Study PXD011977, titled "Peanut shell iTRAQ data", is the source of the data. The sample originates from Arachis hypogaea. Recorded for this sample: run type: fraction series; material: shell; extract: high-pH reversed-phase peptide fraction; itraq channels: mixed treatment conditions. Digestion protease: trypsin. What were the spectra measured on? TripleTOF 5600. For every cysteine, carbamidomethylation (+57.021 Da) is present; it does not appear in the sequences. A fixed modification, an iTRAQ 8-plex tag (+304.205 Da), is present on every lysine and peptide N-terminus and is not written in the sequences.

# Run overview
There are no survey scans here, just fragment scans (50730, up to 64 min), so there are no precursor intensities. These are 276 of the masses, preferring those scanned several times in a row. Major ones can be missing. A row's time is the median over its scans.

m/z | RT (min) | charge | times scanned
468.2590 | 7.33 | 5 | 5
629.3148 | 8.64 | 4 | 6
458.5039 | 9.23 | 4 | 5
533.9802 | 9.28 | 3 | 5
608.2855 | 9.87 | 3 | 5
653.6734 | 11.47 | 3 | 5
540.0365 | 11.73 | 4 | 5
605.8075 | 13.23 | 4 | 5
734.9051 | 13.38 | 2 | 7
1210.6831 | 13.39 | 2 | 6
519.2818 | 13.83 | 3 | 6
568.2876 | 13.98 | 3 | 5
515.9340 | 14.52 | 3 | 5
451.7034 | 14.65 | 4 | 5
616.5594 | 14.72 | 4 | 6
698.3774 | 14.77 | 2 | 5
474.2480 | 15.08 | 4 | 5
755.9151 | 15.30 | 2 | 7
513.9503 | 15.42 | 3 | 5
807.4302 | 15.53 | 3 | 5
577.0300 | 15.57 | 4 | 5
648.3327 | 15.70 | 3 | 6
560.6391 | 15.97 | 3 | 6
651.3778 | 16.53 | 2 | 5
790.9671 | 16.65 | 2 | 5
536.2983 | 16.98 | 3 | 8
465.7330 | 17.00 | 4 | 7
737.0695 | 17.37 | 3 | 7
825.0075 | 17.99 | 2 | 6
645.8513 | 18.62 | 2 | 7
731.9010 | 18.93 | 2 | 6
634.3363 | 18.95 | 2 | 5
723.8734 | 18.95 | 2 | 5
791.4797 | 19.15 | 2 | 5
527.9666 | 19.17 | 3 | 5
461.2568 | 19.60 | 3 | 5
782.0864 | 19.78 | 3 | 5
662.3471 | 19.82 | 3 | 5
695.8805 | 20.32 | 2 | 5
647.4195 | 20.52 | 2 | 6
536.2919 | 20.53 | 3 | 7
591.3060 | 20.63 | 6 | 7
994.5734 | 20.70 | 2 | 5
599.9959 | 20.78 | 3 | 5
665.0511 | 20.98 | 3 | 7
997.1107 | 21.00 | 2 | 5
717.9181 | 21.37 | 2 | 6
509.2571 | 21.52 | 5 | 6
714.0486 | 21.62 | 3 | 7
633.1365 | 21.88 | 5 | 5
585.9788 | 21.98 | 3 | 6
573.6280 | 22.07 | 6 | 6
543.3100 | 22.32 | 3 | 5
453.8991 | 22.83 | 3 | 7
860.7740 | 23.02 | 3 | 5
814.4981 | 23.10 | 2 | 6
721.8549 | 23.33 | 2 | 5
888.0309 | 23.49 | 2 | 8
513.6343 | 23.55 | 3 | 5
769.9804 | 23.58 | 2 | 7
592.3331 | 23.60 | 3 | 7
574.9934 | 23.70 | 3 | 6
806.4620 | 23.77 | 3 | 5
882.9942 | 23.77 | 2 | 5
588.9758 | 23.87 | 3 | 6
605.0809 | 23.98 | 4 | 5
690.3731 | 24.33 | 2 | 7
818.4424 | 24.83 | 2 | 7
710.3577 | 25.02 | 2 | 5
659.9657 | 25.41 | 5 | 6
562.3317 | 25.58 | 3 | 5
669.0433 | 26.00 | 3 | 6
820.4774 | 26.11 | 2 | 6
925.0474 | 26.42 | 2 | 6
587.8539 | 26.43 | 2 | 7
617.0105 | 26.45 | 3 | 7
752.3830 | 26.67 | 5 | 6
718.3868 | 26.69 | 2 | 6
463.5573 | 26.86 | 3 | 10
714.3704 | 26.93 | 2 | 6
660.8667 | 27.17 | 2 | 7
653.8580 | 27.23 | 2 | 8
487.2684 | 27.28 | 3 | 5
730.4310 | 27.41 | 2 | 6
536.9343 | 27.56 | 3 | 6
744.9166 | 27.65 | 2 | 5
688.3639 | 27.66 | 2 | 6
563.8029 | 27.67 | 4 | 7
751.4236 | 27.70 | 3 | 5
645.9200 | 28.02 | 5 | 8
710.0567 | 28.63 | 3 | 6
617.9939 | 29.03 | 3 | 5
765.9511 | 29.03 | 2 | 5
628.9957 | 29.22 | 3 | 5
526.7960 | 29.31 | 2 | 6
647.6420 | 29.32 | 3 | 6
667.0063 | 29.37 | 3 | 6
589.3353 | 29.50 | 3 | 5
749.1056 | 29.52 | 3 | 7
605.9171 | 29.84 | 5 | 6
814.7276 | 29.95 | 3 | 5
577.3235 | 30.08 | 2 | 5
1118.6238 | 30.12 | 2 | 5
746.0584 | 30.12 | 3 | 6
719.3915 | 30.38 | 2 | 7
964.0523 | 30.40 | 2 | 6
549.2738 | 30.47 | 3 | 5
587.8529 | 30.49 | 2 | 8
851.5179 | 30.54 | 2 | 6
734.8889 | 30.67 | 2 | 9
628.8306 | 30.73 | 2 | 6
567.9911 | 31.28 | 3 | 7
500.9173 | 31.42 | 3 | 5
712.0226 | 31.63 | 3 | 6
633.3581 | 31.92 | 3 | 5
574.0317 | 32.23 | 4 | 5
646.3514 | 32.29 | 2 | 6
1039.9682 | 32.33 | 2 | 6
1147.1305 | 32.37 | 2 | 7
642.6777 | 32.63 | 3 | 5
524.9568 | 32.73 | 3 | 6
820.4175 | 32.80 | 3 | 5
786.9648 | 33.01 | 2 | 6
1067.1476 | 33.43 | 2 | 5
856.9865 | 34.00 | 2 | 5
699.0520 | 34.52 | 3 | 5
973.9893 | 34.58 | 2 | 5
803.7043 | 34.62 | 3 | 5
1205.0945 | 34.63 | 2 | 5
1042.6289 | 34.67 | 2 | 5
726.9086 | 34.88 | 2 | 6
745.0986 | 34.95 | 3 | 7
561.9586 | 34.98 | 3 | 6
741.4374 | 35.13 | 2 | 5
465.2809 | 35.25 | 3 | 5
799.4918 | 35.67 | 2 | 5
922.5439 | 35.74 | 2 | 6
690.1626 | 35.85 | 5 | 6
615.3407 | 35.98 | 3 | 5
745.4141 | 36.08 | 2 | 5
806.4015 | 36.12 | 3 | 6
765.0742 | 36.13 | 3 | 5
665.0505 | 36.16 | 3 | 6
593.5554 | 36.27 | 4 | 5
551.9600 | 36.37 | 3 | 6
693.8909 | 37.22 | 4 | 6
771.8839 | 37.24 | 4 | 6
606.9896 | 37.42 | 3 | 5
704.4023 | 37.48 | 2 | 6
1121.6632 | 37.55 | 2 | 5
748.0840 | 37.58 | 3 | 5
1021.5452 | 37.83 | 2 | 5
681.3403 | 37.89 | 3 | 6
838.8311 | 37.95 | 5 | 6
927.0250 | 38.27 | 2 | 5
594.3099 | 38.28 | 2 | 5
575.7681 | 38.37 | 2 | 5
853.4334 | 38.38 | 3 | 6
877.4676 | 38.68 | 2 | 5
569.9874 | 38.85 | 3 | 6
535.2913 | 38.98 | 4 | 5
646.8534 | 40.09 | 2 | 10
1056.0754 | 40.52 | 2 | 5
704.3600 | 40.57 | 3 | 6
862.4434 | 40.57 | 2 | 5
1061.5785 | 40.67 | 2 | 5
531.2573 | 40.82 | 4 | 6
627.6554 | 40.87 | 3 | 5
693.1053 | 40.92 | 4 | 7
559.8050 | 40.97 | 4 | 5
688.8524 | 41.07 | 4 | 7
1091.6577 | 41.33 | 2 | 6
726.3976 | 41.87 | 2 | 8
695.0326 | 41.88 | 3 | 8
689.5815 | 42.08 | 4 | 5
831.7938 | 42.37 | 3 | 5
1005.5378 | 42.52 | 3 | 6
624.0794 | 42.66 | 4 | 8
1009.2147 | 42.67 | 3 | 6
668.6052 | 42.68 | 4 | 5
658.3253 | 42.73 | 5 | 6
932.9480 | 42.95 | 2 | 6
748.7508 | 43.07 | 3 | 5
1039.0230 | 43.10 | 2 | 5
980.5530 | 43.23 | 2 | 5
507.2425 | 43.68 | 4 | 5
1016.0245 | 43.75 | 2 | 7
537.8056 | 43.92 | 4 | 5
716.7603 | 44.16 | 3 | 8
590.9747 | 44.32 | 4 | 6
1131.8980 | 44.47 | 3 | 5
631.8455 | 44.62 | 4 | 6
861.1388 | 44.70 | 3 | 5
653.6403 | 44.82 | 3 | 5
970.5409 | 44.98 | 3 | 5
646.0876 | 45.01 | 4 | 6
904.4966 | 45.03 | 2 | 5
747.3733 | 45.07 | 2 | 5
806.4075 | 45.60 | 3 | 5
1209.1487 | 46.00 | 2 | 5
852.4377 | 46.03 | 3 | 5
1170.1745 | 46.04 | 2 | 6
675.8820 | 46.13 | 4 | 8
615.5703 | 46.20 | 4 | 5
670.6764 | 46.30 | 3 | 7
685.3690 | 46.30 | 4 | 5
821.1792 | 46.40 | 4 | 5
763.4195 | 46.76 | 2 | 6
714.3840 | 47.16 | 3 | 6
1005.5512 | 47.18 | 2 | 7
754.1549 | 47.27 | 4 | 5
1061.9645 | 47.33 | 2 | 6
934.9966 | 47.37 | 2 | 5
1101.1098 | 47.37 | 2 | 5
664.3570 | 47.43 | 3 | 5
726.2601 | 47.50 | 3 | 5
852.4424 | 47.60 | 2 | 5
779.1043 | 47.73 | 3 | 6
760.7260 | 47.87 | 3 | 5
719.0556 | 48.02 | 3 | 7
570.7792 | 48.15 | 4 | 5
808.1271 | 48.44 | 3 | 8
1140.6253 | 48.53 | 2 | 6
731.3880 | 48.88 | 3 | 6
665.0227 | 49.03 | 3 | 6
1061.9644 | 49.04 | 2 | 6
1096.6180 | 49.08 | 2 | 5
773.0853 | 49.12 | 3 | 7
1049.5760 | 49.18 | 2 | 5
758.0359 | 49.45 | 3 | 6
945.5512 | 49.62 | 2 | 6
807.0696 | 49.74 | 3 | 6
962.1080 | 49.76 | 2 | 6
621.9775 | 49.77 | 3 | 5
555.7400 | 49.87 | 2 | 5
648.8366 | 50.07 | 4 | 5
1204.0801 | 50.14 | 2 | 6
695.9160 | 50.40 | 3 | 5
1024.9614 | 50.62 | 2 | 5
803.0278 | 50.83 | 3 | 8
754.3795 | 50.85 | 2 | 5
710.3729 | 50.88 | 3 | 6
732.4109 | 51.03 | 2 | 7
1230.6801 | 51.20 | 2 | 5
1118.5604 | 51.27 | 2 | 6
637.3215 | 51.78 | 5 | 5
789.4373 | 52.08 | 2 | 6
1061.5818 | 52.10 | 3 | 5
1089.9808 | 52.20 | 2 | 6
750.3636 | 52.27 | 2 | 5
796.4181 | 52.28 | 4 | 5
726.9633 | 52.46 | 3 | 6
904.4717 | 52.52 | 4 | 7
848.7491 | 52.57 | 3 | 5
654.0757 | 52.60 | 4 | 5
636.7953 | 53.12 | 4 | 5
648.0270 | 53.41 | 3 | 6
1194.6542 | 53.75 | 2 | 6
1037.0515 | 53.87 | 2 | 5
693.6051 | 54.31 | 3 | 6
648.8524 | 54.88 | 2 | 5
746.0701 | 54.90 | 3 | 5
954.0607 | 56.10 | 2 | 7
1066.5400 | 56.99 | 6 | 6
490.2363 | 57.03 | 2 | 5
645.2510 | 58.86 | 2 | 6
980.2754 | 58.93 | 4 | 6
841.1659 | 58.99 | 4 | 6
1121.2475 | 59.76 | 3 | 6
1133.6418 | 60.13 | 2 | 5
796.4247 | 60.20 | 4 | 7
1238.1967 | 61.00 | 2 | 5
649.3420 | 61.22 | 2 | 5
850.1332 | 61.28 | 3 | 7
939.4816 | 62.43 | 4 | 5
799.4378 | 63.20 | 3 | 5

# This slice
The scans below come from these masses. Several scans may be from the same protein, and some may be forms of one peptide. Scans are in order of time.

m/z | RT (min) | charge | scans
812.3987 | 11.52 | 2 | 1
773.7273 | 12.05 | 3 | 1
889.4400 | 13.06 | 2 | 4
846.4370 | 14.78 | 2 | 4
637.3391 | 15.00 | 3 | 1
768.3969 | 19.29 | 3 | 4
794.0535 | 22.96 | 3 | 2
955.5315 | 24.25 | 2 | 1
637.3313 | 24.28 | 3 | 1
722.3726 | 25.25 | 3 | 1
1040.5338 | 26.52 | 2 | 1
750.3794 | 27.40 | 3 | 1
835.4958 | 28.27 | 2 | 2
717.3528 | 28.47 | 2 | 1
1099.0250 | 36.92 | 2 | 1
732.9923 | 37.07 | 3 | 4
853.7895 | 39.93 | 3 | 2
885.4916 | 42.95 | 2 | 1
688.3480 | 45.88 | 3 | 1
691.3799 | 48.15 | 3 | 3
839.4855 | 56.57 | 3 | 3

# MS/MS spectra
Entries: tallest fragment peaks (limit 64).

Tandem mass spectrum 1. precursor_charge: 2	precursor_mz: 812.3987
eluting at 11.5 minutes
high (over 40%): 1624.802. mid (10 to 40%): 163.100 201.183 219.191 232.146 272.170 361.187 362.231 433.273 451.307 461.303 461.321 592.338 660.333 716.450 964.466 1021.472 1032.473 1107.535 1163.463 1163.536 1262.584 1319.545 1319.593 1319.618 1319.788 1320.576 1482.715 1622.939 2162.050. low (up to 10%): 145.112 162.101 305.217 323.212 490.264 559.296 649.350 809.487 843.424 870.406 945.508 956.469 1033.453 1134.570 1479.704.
What it could be:
#1 GVMGGEEGIEEGR, almost certain
Ion assignments: 361.187 y3 | 362.231 b1 | 461.303 b2 | 592.338 b3 | 660.333 y6 | 964.466 b7 | 1032.473 y10 | 1134.570 b9 | 1262.584 y12

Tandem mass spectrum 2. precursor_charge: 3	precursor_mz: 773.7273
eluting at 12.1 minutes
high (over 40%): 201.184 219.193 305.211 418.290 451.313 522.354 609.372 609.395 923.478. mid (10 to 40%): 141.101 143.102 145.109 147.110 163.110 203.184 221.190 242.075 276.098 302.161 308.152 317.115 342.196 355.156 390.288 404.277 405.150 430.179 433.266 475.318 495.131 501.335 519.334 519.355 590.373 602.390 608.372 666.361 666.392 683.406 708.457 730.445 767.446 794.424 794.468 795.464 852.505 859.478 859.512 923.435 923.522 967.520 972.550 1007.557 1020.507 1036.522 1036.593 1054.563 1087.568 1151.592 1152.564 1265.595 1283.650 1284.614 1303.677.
What it could be:
#1 LTM[Oxidation]QEIDNSN[Deamidated]GSVSAK, almost certain
Ion assignments: 305.211 tag ion | 418.290 b1 | 451.313 y1 | 501.335 b2-H2O | 522.354 y2 | 609.395 y3 | 666.392 b3 | 708.457 y4 | 794.424 b4 | 852.505 y6 | 859.478 b5-CH4SO | 923.478 b5 | 967.520 y7 | 1054.563 y8 | 1151.592 b7 | 1283.650 y10

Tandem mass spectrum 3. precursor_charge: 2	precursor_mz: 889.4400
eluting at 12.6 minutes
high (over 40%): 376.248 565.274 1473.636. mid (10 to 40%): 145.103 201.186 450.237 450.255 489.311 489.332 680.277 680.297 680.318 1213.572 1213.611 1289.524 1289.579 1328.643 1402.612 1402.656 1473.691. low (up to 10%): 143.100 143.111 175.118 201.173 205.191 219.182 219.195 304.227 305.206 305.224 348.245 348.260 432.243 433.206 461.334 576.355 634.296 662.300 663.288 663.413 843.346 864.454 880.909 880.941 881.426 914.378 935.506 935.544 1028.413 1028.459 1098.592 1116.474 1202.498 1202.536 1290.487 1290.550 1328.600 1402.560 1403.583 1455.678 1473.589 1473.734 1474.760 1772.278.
What it could be:
#1 AISSSNAYN[Deamidated]DQFR, almost certain
Ion assignments: 175.118 y1 | 348.260 a1 | 376.248 b1 | 461.334 a2 | 489.332 b2 | 565.274 y4 | 576.355 b3 | 662.300 y5-H2O | 680.297 y5 | 880.909 p-NH3++ | 935.506 b7 | 1028.459 y8 | 1098.592 b8 | 1202.498 y10 | 1213.611 b9 | 1289.524 y11 | 1328.643 b10 | 1402.612 y12

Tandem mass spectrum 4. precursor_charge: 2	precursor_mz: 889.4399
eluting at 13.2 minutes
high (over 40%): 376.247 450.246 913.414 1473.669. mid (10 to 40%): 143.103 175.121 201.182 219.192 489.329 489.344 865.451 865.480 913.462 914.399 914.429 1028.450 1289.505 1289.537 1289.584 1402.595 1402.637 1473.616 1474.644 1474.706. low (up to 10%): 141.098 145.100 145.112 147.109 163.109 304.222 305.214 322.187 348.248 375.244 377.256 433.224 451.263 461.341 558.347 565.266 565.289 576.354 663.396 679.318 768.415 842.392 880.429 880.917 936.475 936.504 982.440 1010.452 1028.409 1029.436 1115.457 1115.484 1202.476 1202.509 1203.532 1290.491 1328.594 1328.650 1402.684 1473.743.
The same precursor as scan 3. A modification may sit on another residue here, which would move the fragments between the two sites. Recurring here: that scan's b2, b10, y1, y4, y8, y10, y11 and y12.
What it could be:
#1 AISSSN[Deamidated]AYNDQFR, almost certain
Ion assignments: 175.121 y1 | 305.214 tag ion | 322.187 y2 | 348.248 a1 | 376.247 b1 | 433.224 y3-NH3 | 450.246 y3 | 461.341 a2 | 489.329 b2 | 558.347 b3-H2O | 565.266 y4 | 663.396 b4 | 679.318 y5 | 842.392 y6 | 865.451 b6 | 880.429 p-H2O++ | 880.917 p-NH3++ | 913.414 y7 | 936.504 b7 | 1010.452 y8-H2O | 1028.450 y8 | 1115.484 y9 | 1202.509 y10 | 1289.537 y11 | 1328.650 b10 | 1402.637 y12

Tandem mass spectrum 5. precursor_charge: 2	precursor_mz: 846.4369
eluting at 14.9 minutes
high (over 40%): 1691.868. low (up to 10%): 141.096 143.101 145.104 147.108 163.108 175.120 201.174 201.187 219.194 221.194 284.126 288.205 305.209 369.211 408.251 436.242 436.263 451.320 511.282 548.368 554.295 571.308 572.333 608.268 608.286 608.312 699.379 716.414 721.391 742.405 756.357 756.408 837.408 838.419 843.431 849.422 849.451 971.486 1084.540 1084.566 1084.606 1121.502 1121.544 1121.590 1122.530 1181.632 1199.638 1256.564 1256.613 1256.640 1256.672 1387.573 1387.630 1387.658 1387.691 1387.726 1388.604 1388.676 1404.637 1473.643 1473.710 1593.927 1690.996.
What it could be:
#1 MGDLQSGQPGEIR, almost certain
Ion assignments: 175.120 y1 | 288.205 y2 | 408.251 a1 | 554.295 y5-NH3 | 571.308 y5 | 608.312 b3 | 699.379 y6 | 721.391 b4 | 756.408 y7 | 843.431 y8 | 849.451 b5 | 971.486 y9 | 1084.566 y10 | 1121.544 b8 | 1256.613 y12 | 1387.658 b11-NH3 | 1691.868 p

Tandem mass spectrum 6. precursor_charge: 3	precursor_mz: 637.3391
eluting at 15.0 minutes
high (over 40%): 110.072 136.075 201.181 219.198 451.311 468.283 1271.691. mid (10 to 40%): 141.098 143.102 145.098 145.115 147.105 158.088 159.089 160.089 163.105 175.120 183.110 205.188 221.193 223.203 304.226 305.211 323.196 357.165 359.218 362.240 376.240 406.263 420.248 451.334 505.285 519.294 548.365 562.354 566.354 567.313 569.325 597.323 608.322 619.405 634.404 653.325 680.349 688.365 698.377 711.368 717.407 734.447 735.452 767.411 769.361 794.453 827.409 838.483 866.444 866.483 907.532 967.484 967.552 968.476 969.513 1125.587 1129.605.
What it could be:
#1 YETPAHIDIDK, almost certain
Ion assignments: 110.072 immonium H | 136.075 immonium Y | 305.211 tag ion | 451.311 y1 | 468.283 b1 | 566.354 y2 | 569.325 a2 | 597.323 b2 | 680.349 b3-H2O | 698.377 b3 | 794.453 y4 | 866.444 b5 | 907.532 y5

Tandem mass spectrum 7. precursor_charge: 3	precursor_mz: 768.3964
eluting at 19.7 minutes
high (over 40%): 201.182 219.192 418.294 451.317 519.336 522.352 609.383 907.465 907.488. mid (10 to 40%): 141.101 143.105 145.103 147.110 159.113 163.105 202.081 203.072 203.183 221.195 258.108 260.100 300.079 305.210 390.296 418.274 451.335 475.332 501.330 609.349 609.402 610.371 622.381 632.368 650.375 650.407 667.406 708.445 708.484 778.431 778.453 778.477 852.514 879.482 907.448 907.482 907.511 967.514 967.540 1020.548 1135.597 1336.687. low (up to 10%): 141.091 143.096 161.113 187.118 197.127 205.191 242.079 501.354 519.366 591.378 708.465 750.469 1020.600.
Compared with scan 2, this peptide measures about 15.99 Da lighter. Recurring here: scan 2's b1, y1, y2, y3, y4, y6 and y7. Shifted by that mass: scan 2's b5 to 907.488, b7 to 1135.597.
What it could be:
#1 LTMQEIDNSN[Deamidated]GSVSAK, highly likely
Ion assignments: 202.081 int NS | 258.108 int QE | 305.210 tag ion | 390.296 a1 | 418.294 b1 | 451.317 y1 | 501.330 b2-H2O | 519.336 b2 | 522.352 y2 | 591.378 y3-H2O | 609.383 y3 | 622.381 a3 | 632.368 b3-H2O | 650.375 b3 | 708.465 y4 | 778.453 b4 | 852.514 y6 | 907.488 b5 | 967.540 y7 | 1135.597 b7 | 1336.687 b9

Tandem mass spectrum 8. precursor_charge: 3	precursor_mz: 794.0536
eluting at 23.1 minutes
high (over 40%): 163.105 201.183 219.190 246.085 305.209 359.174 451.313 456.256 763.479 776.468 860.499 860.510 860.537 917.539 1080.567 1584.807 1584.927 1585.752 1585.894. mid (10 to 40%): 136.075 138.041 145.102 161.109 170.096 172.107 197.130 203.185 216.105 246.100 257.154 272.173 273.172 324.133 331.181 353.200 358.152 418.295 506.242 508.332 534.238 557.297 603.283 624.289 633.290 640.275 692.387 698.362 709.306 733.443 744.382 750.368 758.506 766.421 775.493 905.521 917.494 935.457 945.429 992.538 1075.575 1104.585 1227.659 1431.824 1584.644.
What it could be:
#1 LDSLTASQEDADNIM[Oxidation]PSPR, highly likely
Ion assignments: 272.173 y2 | 305.209 tag ion | 418.295 b1 | 456.256 y4 | 603.283 y5 | 698.362 y6-H2O | 733.443 b4 | 766.421 y7-CH4SO | 905.521 b6 | 945.429 y8 | 992.538 b7

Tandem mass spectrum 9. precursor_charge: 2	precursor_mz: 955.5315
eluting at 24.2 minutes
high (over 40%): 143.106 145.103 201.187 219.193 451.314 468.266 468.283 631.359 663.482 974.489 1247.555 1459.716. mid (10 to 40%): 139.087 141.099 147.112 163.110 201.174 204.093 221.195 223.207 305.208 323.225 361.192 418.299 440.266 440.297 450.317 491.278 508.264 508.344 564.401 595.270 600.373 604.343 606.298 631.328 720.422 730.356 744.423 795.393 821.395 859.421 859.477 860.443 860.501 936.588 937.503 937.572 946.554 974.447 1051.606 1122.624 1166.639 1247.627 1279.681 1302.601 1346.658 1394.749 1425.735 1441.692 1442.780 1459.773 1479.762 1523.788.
What it could be:
#1 YYLDDSADVIK, almost certain
Ion assignments: 451.314 y1 | 468.283 b1 | 564.401 y2 | 631.328 b2 | 631.359 y9-H2O++ | 663.482 y3 | 744.423 b3 | 974.489 b5 | 1051.606 y7 | 1166.639 y8 | 1247.555 b8 | 1279.681 y9 | 1346.658 b9 | 1425.735 y10-NH3 | 1441.692 b10-H2O | 1442.780 y10 | 1459.716 b10

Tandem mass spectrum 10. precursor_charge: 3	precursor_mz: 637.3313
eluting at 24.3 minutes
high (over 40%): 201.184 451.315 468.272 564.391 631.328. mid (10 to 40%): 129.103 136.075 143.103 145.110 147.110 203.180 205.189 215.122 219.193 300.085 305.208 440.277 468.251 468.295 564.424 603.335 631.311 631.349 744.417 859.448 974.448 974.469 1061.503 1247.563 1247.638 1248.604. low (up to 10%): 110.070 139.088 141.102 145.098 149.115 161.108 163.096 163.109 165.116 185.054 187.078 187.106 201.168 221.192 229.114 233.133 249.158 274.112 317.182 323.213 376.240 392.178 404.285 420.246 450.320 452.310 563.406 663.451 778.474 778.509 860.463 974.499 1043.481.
The same neutral mass as scan 9, at another charge and at about the same time. The peaks in common include scan 9's b1, b2, b3, b5, b8 and y1.
What it could be:
#1 YYLDDSADVIK, almost certain
Ion assignments: 136.075 immonium Y | 305.208 tag ion | 392.178 int YLD | 440.277 a1 | 451.315 y1 | 468.272 b1 | 603.335 a2 | 631.328 b2 | 744.417 b3 | 859.448 b4 | 974.469 b5 | 1043.481 b6-H2O | 1061.503 b6 | 1247.563 b8

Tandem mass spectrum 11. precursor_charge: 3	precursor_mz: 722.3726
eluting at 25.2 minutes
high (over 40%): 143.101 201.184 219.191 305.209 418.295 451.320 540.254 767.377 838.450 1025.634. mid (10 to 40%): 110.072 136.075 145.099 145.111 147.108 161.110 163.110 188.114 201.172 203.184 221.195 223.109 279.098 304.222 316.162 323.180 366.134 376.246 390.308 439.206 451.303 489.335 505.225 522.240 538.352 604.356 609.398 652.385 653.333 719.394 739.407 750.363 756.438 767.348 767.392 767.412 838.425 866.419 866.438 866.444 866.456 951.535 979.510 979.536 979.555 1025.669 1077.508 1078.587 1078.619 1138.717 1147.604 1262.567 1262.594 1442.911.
What it could be:
#1 ALN[Deamidated]DGEGDNAFFGTK, more likely than not
Ion assignments: 376.246 b1 | 451.320 y1 | 489.335 b2 | 604.356 b3 | 609.398 y3 | 719.394 b4 | 1077.508 b8 | 1262.567 b10

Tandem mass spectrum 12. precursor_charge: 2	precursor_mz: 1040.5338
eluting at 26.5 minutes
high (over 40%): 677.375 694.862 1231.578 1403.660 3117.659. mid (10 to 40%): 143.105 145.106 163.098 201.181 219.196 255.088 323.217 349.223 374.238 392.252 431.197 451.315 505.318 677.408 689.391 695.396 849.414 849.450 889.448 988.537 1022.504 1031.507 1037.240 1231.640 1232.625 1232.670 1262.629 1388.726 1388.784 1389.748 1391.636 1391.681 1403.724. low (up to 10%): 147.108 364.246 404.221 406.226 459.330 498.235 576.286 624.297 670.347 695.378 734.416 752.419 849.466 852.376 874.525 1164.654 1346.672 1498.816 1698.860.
What it could be:
#1 SLGDGDGGEVAELQWSR, almost certain
Ion assignments: 364.246 a1 | 392.252 b1 | 431.197 y3-NH3 | 576.286 y4 | 677.375 b4 | 849.414 b6 | 889.448 y7 | 988.537 y8 | 1031.507 p-H2O++ | 1262.629 b11 | 1391.681 b12 | 1403.660 y13

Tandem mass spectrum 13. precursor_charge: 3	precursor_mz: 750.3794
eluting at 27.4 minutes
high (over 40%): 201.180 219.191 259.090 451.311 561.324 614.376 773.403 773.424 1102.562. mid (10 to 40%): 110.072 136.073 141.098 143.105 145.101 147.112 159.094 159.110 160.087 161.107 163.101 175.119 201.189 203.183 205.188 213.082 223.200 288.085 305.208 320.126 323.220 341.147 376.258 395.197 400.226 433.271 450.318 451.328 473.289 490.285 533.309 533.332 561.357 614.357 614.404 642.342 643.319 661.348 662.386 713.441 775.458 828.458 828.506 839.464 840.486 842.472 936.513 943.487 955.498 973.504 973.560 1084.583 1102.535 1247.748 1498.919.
What it could be:
#1 QGAPDLSEFGDDVYK, almost certain
Ion assignments: 136.073 immonium Y | 305.208 tag ion | 433.271 b1 | 451.311 y1 | 490.285 b2 | 533.332 a3 | 561.324 b3 | 614.376 y2 | 713.441 y3 | 773.403 b5 | 828.458 y4 | 943.487 y5 | 955.498 b7-H2O | 973.504 b7 | 1102.562 b8

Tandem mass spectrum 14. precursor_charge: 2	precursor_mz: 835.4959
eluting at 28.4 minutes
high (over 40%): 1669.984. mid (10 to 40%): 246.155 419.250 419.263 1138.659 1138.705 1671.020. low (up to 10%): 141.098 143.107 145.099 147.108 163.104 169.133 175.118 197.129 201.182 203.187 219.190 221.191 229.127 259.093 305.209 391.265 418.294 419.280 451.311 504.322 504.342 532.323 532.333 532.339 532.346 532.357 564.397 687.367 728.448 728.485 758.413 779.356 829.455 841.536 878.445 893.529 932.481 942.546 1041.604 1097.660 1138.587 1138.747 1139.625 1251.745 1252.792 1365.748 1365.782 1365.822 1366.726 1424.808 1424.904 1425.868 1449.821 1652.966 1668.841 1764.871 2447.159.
What it could be:
#1 NIPVIAAGGIVDAR, almost certain
Ion assignments: 175.118 y1 | 229.127 y2-NH3 | 246.155 y2 | 391.265 a1 | 419.250 b1 | 504.342 a2 | 532.339 b2 | 687.367 y7 | 728.448 b4 | 758.413 y8 | 829.455 y9 | 841.536 b5 | 942.546 y10 | 1041.604 y11 | 1097.660 b9 | 1138.659 y12 | 1251.745 y13 | 1669.984 p

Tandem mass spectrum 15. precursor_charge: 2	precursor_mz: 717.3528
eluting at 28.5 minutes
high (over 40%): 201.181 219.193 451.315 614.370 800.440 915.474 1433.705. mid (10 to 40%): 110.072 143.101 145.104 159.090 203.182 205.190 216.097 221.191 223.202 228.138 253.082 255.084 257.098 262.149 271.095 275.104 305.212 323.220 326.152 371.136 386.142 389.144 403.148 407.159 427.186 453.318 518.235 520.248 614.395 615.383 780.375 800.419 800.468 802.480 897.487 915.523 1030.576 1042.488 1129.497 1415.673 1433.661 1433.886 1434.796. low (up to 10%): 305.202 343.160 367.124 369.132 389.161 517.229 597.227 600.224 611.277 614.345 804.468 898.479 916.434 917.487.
What it could be: no confident match

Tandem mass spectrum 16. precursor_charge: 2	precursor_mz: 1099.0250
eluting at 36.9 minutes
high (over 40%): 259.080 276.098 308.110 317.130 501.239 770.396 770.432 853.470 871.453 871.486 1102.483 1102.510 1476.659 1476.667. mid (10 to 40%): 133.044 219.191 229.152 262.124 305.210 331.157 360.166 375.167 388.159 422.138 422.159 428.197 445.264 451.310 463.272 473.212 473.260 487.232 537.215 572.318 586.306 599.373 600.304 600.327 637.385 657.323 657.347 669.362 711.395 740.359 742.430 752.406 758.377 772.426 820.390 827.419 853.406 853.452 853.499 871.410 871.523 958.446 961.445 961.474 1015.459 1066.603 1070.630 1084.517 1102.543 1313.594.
What it could be:
#1 GTFTCSGSPNYAINFCP, highly likely
Ion assignments: 133.044 immonium C(cam) | 276.098 y2 | 305.210 tag ion | 445.264 b2-H2O | 537.215 y4 | 711.395 b4 | 853.406 b5-H2O | 958.446 b6 | 1084.517 b8-H2O | 1102.510 b8 | 1313.594 b10 | 1476.667 b11

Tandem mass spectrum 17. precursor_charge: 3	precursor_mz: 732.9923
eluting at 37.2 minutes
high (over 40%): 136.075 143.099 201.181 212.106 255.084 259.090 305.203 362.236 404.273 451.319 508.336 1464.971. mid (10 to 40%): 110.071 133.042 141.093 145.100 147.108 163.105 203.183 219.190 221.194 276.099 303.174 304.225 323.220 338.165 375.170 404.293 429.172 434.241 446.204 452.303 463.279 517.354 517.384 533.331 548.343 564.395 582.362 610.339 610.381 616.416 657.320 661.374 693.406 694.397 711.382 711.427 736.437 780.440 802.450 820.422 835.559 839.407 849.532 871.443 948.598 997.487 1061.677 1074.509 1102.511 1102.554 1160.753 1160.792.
What it could be:
#1 GTFTCSGSPNYAINFCP, highly likely
Ion assignments: 133.042 immonium C(cam) | 136.075 immonium Y | 276.099 y2 | 362.236 b1 | 463.279 b2 | 582.362 a3 | 610.339 b3 | 871.443 b5 | 997.487 b7-H2O | 1074.509 a8 | 1102.511 b8

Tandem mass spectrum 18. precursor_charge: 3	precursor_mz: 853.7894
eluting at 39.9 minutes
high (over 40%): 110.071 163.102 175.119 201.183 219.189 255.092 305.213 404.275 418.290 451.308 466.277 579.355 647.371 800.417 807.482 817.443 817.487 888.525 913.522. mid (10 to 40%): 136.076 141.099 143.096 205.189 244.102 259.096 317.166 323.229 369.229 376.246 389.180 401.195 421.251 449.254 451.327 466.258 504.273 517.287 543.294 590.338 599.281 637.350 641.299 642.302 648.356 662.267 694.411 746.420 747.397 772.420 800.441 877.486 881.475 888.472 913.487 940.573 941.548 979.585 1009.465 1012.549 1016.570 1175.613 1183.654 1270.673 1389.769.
What it could be:
#1 VGEGVAAQCISGFTAIDIPPPR, almost certain
Ion assignments: 175.119 y1 | 305.213 tag ion | 369.229 y3 | 404.275 b1 | 449.254 y4-NH3 | 466.277 y4 | 579.355 y5 | 590.338 b3 | 647.371 b4 | 746.420 b5 | 807.482 y7 | 817.487 b6 | 888.525 b7 | 1016.570 b8 | 1183.654 y11 | 1270.673 y12

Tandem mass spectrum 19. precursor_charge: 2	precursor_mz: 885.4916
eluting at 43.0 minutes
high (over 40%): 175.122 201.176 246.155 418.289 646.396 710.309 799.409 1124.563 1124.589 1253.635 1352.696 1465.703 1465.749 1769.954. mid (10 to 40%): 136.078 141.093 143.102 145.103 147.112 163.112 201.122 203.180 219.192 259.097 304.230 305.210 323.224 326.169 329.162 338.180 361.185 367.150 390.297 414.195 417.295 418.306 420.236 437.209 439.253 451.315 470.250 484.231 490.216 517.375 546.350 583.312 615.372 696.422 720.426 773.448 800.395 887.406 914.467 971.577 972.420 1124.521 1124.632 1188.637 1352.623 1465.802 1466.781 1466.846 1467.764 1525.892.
What it could be:
#1 LVEPLDIANYYR, almost certain
Ion assignments: 136.078 immonium Y | 175.122 y1 | 326.169 int VEP | 338.180 y2 | 390.297 a1 | 418.289 b1 | 439.253 int VEPL | 517.375 b2 | 646.396 b3 | 799.409 y6 | 971.577 b6 | 1124.563 y9 | 1253.635 y10 | 1352.696 y11

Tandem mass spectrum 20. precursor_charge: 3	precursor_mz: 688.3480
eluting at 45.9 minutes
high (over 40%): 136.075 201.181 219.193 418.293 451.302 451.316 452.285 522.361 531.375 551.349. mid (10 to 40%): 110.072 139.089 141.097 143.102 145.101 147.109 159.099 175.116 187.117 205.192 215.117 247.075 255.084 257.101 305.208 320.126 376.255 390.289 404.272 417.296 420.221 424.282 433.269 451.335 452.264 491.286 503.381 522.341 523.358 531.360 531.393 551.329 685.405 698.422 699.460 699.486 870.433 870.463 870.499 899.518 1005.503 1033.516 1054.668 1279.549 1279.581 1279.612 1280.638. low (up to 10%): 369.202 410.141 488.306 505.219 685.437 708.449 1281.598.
What it could be:
#1 FVFGDYMDVYAK, almost certain
Ion assignments: 136.075 immonium Y | 320.126 int FGD | 410.141 int DYM | 424.282 a1 | 451.316 y1 | 452.285 b1 | 522.361 y2 | 523.358 a2 | 551.349 b2 | 685.405 y3 | 698.422 b3 | 870.463 b5 | 899.518 y5 | 1033.516 b6 | 1279.612 b8

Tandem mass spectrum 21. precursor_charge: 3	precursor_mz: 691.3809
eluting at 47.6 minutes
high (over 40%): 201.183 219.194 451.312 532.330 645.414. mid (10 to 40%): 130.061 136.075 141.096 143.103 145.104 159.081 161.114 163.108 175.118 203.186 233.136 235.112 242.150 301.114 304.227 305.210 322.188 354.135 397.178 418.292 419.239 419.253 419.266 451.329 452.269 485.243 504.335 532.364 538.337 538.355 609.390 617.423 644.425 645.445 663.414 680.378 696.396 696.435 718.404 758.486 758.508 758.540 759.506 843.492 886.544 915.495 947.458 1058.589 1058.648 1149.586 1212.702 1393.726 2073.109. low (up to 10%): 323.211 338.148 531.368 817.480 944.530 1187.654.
What it could be:
#1 LNLDIPQNNTFLLPR, about even
Ion assignments: 175.118 y1 | 305.210 tag ion | 323.211 y5++ | 418.292 b1 | 504.335 a2 | 532.330 b2 | 617.423 a3 | 645.414 b3 | 1212.702 b8

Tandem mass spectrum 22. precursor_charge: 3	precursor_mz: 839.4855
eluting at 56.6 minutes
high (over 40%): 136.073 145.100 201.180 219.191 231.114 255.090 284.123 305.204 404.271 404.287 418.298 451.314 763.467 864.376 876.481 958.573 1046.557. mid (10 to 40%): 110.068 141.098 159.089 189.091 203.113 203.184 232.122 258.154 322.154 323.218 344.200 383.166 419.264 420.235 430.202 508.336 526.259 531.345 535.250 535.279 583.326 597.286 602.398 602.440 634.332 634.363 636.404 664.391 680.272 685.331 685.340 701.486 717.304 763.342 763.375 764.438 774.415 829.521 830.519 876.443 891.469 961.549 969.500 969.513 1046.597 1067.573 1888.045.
What it could be:
#1 LLAVEQLLEQNPDLQGK, almost certain
Ion assignments: 418.298 b1 | 451.314 y1 | 508.336 y2 | 636.404 y3 | 701.486 b4 | 830.519 b5 | 958.573 b6 | 961.549 y6

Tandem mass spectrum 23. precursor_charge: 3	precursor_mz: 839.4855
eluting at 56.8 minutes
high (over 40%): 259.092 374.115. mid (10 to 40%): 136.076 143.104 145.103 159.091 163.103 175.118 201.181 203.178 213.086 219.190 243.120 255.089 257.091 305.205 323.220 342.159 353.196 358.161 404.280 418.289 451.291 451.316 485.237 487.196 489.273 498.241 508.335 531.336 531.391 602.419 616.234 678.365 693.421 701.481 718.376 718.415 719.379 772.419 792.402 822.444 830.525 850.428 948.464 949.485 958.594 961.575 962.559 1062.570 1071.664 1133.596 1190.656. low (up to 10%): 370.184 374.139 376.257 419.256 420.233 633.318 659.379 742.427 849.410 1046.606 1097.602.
Same precursor as scan 22 and at about the same time. The peaks in common include that scan's b1, b4, b5, b6, y1 and y2.
What it could be:
#1 LLAVEQLLEQNPDLQGK, almost certain
Ion assignments: 418.289 b1 | 451.316 y1 | 508.335 y2 | 531.391 b2 | 602.419 b3 | 701.481 b4 | 830.525 b5 | 958.594 b6 | 961.575 y6 | 1071.664 b7

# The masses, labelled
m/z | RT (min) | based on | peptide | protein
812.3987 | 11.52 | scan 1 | GVMGGEEGIEEGR | AB hydrolase-1 domain-containing protein (A0A444X4J3)
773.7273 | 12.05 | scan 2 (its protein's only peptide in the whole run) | LTM[Oxidation]QEIDNSN[Deamidated]GSVSAK | Bet v I/Major latex protein domain-containing protein (A0A445C009) (rests on one peptide)
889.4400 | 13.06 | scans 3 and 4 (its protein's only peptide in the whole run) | AISSSNAYN[Deamidated]DQFR | Uncharacterized protein (A0A445D9V9) (rests on one peptide)
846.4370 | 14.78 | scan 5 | MGDLQSGQPGEIR | Peroxidase (A0A445B449)
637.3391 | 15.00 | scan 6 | YETPAHIDIDK | C-terminal processing peptidase (A0A444XR21)
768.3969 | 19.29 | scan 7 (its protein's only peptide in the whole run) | LTMQEIDNSN[Deamidated]GSVSAK | Bet v I/Major latex protein domain-containing protein (A0A445C009) (rests on one peptide)
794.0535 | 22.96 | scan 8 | LDSLTASQEDADNIM[Oxidation]PSPR | Peroxidase (A0A445B449)
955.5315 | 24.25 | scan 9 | YYLDDSADVIK | alpha,alpha-trehalose-phosphate synthase (UDP-forming) (A0A445D852)
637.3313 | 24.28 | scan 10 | YYLDDSADVIK | alpha,alpha-trehalose-phosphate synthase (UDP-forming) (A0A445D852)
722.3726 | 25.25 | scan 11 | ALN[Deamidated]DGEGDNAFFGTK (uncertain) | aminocyclopropanecarboxylate oxidase (A0A445CAG0), if the peptide is right
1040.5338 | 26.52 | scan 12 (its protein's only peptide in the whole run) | SLGDGDGGEVAELQWSR | Plant/T31B5-30 protein (A0A445A4K6) (rests on one peptide)
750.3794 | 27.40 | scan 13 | QGAPDLSEFGDDVYK | AB hydrolase-1 domain-containing protein (A0A444X4J3)
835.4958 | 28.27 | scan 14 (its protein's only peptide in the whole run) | NIPVIAAGGIVDAR | Nitronate monooxygenase domain-containing protein (A0A445BAJ0) (rests on one peptide)
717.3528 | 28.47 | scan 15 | no label | -
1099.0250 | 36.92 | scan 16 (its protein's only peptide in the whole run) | GTFTCSGSPNYAINFCP | Thaumatin-like protein (A0A445E6Y1) (rests on one peptide)
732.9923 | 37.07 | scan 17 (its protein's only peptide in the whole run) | GTFTCSGSPNYAINFCP | Thaumatin-like protein (A0A445E6Y1) (rests on one peptide)
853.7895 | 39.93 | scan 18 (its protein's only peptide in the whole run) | VGEGVAAQCISGFTAIDIPPPR | Aspartic proteinase (A0A445EL42) (rests on one peptide)
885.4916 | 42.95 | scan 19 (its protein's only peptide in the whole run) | LVEPLDIANYYR | Uncharacterized protein (A0A445D0F0) (rests on one peptide)
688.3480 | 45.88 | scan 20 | FVFGDYMDVYAK | aminocyclopropanecarboxylate oxidase (A0A445CAG0)
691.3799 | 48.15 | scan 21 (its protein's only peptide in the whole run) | LNLDIPQNNTFLLPR (uncertain) | Multifunctional fusion protein (A0A444YNE5), if the peptide is right (rests on one peptide)
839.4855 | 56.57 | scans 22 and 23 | LLAVEQLLEQNPDLQGK | alpha,alpha-trehalose-phosphate synthase (UDP-forming) (A0A445D852)

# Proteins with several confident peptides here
- Scans 1 and 13: 2 peptides of AB hydrolase-1 domain-containing protein (Ahy_B10g104010, A0A444X4J3). These scans cover residues 2-14 and 136-150 of its 272 residues.
- Scans 5 and 8: 2 peptides of Peroxidase (Ahy_A10g047994, A0A445B449). These scans cover residues 149-167 and 304-316 of its 344 residues.
- Scans 9, 10, 22 and 23: 2 peptides of alpha,alpha-trehalose-phosphate synthase (UDP-forming) (Ahy_A05g025334, A0A445D852). These scans cover residues 352-368 and 823-833 of its 860 residues.